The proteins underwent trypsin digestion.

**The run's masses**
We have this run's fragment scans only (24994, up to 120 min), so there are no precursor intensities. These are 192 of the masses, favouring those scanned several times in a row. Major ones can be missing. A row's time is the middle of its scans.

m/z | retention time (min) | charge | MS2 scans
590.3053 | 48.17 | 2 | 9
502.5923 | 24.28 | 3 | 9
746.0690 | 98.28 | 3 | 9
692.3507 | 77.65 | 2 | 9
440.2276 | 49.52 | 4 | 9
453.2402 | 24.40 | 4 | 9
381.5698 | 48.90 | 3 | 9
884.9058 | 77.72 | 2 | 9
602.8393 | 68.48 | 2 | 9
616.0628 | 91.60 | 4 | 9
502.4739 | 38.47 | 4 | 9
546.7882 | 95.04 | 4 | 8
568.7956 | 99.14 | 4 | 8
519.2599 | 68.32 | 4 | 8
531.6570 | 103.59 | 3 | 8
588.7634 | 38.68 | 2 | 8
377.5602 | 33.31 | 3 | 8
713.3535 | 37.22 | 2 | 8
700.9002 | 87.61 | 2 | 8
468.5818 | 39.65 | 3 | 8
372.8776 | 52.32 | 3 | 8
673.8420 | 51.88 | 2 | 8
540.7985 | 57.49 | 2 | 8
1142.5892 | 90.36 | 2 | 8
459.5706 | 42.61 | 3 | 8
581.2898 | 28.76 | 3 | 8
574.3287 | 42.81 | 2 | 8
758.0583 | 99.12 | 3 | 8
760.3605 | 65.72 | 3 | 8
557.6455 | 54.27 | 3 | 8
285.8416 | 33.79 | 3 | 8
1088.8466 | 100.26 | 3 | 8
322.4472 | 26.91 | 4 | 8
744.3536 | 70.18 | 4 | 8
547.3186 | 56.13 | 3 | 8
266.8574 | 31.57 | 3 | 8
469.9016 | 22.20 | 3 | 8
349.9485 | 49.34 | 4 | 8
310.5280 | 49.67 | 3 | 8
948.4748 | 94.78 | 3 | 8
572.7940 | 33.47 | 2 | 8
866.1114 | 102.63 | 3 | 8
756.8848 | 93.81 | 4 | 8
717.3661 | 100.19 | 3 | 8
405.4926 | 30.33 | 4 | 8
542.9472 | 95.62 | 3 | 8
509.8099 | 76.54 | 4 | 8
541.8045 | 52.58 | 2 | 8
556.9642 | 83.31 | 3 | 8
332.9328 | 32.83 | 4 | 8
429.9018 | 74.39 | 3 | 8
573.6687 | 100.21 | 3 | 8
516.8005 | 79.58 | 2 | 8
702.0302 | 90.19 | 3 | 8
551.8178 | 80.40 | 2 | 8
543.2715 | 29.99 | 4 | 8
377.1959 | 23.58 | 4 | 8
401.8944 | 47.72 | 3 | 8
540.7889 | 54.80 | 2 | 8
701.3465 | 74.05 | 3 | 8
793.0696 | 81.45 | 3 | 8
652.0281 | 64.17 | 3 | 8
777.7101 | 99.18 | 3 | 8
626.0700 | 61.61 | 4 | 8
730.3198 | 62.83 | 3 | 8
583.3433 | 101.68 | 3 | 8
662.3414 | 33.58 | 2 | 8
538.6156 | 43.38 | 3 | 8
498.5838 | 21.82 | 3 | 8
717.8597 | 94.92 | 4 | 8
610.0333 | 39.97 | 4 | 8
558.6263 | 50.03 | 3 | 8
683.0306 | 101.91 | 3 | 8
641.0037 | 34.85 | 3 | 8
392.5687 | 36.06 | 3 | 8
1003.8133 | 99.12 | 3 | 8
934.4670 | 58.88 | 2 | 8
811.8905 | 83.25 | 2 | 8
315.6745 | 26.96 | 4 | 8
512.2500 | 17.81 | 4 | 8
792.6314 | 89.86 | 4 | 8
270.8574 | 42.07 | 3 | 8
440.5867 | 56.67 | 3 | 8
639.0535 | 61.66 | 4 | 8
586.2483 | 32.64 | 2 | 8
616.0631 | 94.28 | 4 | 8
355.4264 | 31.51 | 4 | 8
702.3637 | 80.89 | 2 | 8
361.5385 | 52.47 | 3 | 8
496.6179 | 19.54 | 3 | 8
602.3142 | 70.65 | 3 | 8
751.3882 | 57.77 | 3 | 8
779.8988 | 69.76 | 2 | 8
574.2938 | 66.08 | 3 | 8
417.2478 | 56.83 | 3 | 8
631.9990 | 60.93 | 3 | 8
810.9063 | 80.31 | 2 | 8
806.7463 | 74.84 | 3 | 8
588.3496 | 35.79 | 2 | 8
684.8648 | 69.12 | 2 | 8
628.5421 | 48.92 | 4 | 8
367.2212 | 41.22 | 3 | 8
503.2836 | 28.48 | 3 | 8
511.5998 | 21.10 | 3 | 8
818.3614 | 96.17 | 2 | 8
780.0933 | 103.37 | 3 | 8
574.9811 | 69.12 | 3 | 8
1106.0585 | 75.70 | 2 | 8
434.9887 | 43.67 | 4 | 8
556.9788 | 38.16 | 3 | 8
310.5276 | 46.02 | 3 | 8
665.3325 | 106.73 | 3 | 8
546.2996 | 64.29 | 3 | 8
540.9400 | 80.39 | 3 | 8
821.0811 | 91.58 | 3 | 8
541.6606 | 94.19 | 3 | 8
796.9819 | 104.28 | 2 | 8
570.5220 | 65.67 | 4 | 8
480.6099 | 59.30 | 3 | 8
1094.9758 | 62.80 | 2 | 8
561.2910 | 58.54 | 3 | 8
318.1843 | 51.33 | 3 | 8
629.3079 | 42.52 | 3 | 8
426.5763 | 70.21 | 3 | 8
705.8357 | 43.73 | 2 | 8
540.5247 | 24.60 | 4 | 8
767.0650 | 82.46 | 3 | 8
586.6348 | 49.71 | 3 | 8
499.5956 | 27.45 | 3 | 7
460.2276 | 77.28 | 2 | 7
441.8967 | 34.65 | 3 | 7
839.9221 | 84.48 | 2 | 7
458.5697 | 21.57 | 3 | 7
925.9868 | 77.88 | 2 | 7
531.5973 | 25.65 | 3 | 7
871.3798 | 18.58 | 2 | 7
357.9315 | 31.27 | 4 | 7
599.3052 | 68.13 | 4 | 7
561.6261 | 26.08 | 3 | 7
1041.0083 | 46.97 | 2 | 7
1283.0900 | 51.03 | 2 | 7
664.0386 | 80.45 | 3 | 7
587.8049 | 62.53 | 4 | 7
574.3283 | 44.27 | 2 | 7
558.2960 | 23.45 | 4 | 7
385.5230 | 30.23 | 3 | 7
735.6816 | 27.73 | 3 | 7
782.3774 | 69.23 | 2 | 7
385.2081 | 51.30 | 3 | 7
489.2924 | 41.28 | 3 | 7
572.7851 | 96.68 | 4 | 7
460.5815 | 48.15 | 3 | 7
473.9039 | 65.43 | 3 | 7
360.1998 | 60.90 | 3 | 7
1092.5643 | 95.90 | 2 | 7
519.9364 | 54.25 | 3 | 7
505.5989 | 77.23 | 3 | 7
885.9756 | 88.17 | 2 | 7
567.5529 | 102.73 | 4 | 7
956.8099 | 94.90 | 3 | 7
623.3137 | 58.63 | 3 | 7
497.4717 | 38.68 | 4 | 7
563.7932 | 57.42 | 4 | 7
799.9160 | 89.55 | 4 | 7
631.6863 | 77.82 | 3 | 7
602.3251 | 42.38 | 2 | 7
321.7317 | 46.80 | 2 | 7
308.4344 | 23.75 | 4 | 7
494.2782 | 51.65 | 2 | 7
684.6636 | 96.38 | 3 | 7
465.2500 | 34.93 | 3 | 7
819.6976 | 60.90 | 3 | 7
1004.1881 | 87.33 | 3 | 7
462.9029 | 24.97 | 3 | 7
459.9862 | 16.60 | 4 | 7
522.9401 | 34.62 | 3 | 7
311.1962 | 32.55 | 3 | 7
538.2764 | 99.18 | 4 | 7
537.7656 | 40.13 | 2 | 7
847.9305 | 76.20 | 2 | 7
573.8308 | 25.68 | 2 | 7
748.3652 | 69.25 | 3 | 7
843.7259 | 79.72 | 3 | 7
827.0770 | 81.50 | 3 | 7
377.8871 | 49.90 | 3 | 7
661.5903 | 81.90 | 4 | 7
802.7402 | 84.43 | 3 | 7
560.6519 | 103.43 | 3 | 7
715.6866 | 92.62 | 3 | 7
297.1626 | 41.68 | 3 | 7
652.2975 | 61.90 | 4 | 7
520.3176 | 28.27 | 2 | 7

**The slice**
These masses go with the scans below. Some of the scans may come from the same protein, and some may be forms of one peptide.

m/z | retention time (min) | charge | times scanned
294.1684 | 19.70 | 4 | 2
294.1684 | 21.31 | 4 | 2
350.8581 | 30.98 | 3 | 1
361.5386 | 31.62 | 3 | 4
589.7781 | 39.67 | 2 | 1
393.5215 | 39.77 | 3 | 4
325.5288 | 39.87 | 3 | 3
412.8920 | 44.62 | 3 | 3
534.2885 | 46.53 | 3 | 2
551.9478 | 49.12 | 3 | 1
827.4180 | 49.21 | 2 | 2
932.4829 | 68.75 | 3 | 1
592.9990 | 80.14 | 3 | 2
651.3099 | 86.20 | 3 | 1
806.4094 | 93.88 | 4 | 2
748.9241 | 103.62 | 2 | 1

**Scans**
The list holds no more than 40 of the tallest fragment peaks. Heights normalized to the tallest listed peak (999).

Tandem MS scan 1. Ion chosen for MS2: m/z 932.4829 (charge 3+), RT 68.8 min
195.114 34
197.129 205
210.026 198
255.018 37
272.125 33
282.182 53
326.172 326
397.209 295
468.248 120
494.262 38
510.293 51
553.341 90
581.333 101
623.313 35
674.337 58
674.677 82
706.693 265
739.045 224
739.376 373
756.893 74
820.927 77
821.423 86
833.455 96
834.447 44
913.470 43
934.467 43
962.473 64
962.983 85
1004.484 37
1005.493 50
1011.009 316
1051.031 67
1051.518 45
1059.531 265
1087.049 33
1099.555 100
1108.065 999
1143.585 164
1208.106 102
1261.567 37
Best match: ALPVEAPPPGPEGAPSAPRPVPGAC(+57.02)FTR (high)
Annotated peaks:
int. PP	195.114
int. PV	197.129
b3	282.182
int. PVE	326.172
int. PVEA	397.209
int. PVEAP	494.262
b5	510.293
b6	581.333
y14 2+	756.893
y16 2+	820.927
y16 2+ 13C	821.423
y19 2+	962.473
y19 2+ 13C	962.983
y9	1004.484
y20 2+	1011.009
y21-NH3 2+	1051.031
y21 2+	1059.531
y22-NH3 2+	1099.555
y22 2+	1108.065
y23 2+	1143.585
y24 2+	1208.106

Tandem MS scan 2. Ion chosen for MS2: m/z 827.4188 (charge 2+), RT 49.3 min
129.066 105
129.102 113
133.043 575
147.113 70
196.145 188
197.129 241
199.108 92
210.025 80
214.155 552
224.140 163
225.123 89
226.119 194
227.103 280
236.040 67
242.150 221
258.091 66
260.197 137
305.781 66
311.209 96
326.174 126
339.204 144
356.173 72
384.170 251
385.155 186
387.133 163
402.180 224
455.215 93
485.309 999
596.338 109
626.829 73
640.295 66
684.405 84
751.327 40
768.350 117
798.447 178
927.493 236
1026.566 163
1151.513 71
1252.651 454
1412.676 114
Best match: QIC(+57.02)PEVENAQPGALK (very high)
Annotated peaks:
int. GA	129.066
y1-H2O	129.102
imm C(cam)	133.043
y1	147.113
int. PE-CO	199.108
a2	214.155
b2-H2O	224.140
b2-NH3	225.123
int. QP	226.119
int. PE	227.103
b2	242.150
int. C(+57.02)P	258.091
y2	260.197
int. PEV	326.174
int. PGAL	339.204
b3-H2O	384.170
b3-NH3	385.155
int. C(+57.02)PE	387.133
b3	402.180
int. PEVE	455.215
y5	485.309
y6-NH3	596.338
y12 2+	626.829
int. PEVENA	640.295
y7	684.405
y8	798.447
y9	927.493
y10	1026.566
b10-H2O	1151.513
y12	1252.651
y13	1412.676

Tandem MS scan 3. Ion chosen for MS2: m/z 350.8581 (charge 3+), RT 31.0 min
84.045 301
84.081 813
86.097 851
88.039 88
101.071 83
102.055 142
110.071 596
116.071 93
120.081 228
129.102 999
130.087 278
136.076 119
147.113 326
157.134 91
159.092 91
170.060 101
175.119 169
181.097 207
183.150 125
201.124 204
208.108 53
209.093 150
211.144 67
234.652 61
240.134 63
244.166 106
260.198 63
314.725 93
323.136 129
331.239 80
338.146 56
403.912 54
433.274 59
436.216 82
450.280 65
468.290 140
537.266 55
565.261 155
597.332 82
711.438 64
Best match: QPDLEHALK (very high)
Annotated peaks:
imm E-H2O	84.045
imm K-NH3	84.081
imm L/I	86.097
imm D	88.039
a1	101.071
imm E	102.055
imm H	110.071
y1-H2O	129.102
y1-NH3	130.087
y1	147.113
b2-H2O	208.108
b2-NH3	209.093
y4 2+	234.652
y2	260.198
b3-H2O	323.136
y3	331.239
int. EHA	338.146
b4-H2O	436.216
y4-H2O	450.280
y4	468.290
b5-H2O	565.261
y5	597.332

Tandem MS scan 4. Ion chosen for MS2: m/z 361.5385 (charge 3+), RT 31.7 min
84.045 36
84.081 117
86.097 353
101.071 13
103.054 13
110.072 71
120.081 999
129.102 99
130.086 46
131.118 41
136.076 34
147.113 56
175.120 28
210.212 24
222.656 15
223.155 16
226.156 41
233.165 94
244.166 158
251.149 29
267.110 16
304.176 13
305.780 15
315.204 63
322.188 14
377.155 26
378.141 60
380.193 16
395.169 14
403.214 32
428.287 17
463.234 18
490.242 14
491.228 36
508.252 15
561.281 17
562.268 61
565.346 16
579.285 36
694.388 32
Best match: FLQEHLAPK (very high)
Annotated peaks:
imm E-H2O	84.045
imm K-NH3	84.081
imm L/I	86.097
imm Q	101.071
imm H	110.072
imm F	120.081
y1-H2O	129.102
y1-NH3	130.086
y1	147.113
int. HL-CO	223.155
y2-H2O	226.156
a2	233.165
y2	244.166
int. HL	251.149
int. EH	267.110
y3	315.204
int. HLA	322.188
int. QEH-H2O	377.155
int. EHL	380.193
int. QEH	395.169
y7-NH3 2+	403.214
y4	428.287
int. LQEH	508.252
y5	565.346
y6	694.388

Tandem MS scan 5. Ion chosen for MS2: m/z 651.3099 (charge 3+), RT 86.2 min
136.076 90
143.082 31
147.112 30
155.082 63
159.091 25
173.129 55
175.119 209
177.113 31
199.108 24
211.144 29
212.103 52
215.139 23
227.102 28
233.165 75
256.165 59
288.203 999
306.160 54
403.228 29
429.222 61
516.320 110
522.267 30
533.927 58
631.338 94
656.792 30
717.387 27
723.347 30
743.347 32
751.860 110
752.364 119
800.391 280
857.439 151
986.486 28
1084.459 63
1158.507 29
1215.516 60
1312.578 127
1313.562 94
Best match: AQALQQVYNEM(+15.99)EQDLR (low)
Annotated peaks:
imm Y	136.076
y1	175.119
y2	288.203
y3	403.228
y10 2+	656.792
y10	1312.578

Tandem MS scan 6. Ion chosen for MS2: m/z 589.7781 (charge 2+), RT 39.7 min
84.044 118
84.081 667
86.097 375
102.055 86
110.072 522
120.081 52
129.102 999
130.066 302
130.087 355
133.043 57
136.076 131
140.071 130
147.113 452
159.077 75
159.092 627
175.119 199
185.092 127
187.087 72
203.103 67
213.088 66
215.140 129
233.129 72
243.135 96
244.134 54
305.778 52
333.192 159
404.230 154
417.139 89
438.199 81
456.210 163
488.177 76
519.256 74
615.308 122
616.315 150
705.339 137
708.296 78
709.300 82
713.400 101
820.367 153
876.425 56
Best match: ETKDWDAWK (very high)
Annotated peaks:
imm E-H2O	84.044
imm K-NH3	84.081
a1	102.055
y1-H2O	129.102
y1-NH3	130.087
y1	147.113
imm W	159.092
a2	203.103
b2-H2O	213.088
y2	333.192
y3	404.230
int. DWD	417.139
b4-H2O	456.210
int. DWDA	488.177
y4	519.256
y5	705.339
y6	820.367

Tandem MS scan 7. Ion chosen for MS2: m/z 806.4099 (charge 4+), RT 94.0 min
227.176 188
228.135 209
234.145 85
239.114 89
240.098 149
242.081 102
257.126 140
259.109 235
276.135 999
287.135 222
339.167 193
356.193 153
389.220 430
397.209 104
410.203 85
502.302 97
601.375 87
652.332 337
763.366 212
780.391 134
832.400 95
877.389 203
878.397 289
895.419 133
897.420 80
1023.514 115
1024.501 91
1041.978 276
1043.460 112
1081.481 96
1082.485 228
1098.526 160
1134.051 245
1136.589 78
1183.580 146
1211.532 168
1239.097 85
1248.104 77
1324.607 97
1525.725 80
Best match: FQLLVQQVALGTMMHC(+57.02)QTLKDQPSAYSK (very high)
Annotated peaks:
int. LL	227.176
int. VQ	228.135
y2	234.145
int. QQ	257.126
b2-NH3	259.109
b2	276.135
int. VQQ	356.193
b3	389.220
y3	397.209
b4	502.302
b5	601.375
y6	652.332
y13 2+	763.366
y7	780.391
y8-NH3	878.397
y8	895.419
y15 2+	897.420
y9	1023.514
y18 2+	1041.978
y19 2+	1098.526
y20 2+	1134.051
y10	1136.589
y21 2+	1183.580
y22-NH3 2+	1239.097
y13	1525.725

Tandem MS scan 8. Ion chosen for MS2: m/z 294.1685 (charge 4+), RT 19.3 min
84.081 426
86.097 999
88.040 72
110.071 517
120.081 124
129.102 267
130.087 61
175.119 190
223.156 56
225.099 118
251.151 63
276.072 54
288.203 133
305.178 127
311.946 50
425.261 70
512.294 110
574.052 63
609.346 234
Best match: INSHLPSHIR (very high)
Annotated peaks:
imm L/I	86.097
imm H	110.071
y1	175.119
int. HL-CO	223.156
int. SH	225.099
int. HL	251.151
y2	288.203
y5 2+	305.178
y3	425.261
y4	512.294
y5	609.346

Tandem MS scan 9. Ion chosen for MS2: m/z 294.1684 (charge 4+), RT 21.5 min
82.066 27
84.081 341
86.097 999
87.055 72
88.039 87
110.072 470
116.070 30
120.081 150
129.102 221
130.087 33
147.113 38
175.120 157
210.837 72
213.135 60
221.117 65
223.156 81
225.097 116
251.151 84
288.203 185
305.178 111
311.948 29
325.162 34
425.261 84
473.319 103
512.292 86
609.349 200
The same precursor as scan 8, but 2 min later. The peaks in common include scan 8's y1, y2, y3, y4, y5 and y5 2+.
Best match: INSHLPSHIR (very high)
Annotated peaks:
imm L/I	86.097
imm N	87.055
imm H	110.072
y1	175.120
y3 2+	213.135
int. HL-CO	223.156
int. SH	225.097
int. HL	251.151
y2	288.203
y5 2+	305.178
y3	425.261
y4	512.292
y5	609.349

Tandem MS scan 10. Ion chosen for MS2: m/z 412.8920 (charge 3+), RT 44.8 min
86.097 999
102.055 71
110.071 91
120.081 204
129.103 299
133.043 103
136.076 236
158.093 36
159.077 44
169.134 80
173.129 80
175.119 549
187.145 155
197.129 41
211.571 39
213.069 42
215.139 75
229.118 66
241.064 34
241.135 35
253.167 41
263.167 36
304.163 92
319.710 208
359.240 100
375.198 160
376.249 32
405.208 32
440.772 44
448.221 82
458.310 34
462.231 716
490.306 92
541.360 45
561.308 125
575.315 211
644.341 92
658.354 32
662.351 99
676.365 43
Best match: AKLDSFLSEAR (very high)
Annotated peaks:
imm L/I	86.097
imm E	102.055
imm F	120.081
y1-NH3	158.093
y1	175.119
int. LD	229.118
y3	375.198
y7 2+	405.208
y4	462.231
y5	575.315
b6-H2O	644.341
b6	662.351

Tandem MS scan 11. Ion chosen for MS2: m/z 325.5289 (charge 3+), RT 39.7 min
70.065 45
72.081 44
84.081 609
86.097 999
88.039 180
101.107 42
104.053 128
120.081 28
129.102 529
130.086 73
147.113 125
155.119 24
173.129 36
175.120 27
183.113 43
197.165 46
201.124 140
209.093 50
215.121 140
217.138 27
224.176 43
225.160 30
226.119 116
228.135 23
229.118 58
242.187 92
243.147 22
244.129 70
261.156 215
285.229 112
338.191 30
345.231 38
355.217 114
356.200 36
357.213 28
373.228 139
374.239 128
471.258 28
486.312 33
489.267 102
Best match: KLMLDLNK (very high)
Annotated peaks:
imm K-NH3	84.081
imm L/I	86.097
imm D	88.039
a1	101.107
imm M	104.053
y1-H2O	129.102
y1-NH3	130.086
y1	147.113
int. LD-CO	201.124
b2-H2O	224.176
b2-NH3	225.160
int. LN	228.135
int. LD	229.118
b2	242.187
y2-H2O	243.147
y2-NH3	244.129
y2	261.156
a3	345.231
b3-H2O	355.217
b3-NH3	356.200
y3-NH3	357.213
b3	373.228
y3	374.239
y4-H2O	471.258
b4	486.312
y4	489.267

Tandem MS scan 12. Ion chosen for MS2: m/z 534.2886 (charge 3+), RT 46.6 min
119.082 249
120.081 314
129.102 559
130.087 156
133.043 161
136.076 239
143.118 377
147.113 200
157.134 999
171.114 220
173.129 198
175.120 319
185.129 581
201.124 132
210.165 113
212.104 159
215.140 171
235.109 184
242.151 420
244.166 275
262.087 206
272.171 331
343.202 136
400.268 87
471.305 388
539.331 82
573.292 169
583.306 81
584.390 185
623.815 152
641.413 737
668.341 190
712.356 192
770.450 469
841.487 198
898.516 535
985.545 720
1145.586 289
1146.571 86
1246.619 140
Best match: LAGLTC(+57.02)SGAEGLARPK (very high)
Annotated peaks:
y1-H2O	129.102
y1-NH3	130.087
imm C(cam)	133.043
int. GL-CO	143.118
y1	147.113
a2	157.134
int. GL	171.114
b2	185.129
int. LT	215.140
b3	242.151
y2	244.166
int. TC(+57.02)	262.087
y3	400.268
y4	471.305
y11 2+	573.292
y5	584.390
y12 2+	623.815
y6	641.413
y7	770.450
y8	841.487
y9	898.516
y10	985.545
y11	1145.586
y12	1246.619

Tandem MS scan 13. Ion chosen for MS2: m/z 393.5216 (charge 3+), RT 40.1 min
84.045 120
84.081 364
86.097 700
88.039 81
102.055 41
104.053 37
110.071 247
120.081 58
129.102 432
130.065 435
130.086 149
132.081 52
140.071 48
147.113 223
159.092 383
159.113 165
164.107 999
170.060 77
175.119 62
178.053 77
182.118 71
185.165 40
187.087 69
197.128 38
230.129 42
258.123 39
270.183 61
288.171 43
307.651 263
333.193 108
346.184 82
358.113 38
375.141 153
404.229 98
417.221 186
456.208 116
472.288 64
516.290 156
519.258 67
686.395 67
Same neutral mass as scan 6, in a different charge state and at about the same time. The peaks in common include scan 6's y1, y2, y3 and y4.
Best match: ETKDWDAWK (very high)
Annotated peaks:
imm E-H2O	84.045
imm K-NH3	84.081
imm D	88.039
a1	102.055
y1-H2O	129.102
y1-NH3	130.086
y1	147.113
imm W	159.092
y2	333.193
y3	404.229
b4-H2O	456.208
y4	519.258

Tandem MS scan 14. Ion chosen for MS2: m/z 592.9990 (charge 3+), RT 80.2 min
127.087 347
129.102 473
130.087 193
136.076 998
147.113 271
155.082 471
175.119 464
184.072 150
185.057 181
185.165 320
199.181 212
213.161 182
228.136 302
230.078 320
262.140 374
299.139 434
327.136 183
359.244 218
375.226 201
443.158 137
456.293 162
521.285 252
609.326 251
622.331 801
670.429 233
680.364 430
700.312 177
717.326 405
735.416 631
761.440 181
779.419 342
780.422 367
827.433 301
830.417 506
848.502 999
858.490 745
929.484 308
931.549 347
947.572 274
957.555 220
Best match: KC(+57.02)VQSNIVLLTQAFR (very high)
Annotated peaks:
y1	175.119
y4	521.285
y5	622.331
b6-NH3	700.312
b6	717.326
y6	735.416
b7	830.417
y7	848.502
b8	929.484
y8	947.572

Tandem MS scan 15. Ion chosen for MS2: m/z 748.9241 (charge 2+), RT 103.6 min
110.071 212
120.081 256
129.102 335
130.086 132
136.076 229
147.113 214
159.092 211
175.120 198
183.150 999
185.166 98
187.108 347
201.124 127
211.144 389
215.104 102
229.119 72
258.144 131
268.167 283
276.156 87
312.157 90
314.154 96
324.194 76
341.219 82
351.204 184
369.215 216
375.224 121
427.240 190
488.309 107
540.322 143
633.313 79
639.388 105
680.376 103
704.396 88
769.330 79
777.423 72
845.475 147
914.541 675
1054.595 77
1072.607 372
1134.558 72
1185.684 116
Best match: DVPLGTPLCIIVEK (very high)
Annotated peaks:
y1-H2O	129.102
y1-NH3	130.086
y1	147.113
a2	187.108
b2	215.104
y2-H2O	258.144
int. PLG	268.167
y2	276.156
b3	312.157
int. PLC	314.154
int. PLGT	369.215
y3	375.224
int. PLCI	427.240
y4	488.309
int. PLCII	540.322
int. PLCIIV	639.388
y6	704.396
y8	914.541
y10-H2O	1054.595
y10	1072.607
y11	1185.684

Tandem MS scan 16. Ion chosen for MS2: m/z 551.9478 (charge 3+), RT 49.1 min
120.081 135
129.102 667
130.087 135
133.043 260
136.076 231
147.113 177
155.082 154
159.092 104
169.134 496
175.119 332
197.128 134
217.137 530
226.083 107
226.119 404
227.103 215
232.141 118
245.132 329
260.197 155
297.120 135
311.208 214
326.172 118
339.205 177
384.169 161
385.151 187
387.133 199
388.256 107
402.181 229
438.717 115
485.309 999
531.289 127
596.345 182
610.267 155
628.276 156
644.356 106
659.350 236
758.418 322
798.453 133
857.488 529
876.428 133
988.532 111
The same neutral mass as scan 2, in a different charge state and at about the same time. Recurring here: that scan's b3, y1, y2, y5 and y8.
Best match: QIC(+57.02)PEVENAQPGALK (very high)
Annotated peaks:
y1-H2O	129.102
y1-NH3	130.087
imm C(cam)	133.043
y1	147.113
int. PGA	226.119
y2	260.197
int. PEV	326.172
int. PGAL	339.205
b3-H2O	384.169
b3-NH3	385.151
int. C(+57.02)PE	387.133
y4	388.256
b3	402.181
y5	485.309
y6-NH3	596.345
b5-H2O	610.267
b5	628.276
y8	798.453

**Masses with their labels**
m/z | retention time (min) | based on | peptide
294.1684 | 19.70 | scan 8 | INSHLPSHIR
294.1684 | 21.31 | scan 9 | INSHLPSHIR
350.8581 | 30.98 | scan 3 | QPDLEHALK
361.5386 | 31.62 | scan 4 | FLQEHLAPK
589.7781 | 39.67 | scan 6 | ETKDWDAWK
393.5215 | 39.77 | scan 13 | ETKDWDAWK
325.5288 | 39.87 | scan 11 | KLMLDLNK
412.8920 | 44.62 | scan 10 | AKLDSFLSEAR
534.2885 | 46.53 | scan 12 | LAGLTC(+57.02)SGAEGLARPK
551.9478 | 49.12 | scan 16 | QIC(+57.02)PEVENAQPGALK
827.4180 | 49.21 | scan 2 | QIC(+57.02)PEVENAQPGALK
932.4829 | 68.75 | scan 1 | ALPVEAPPPGPEGAPSAPRPVPGAC(+57.02)FTR
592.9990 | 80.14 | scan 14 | KC(+57.02)VQSNIVLLTQAFR
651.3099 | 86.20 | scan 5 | AQALQQVYNEM(+15.99)EQDLR (uncertain)
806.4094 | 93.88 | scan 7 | FQLLVQQVALGTMMHC(+57.02)QTLKDQPSAYSK
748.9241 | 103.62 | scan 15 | DVPLGTPLCIIVEK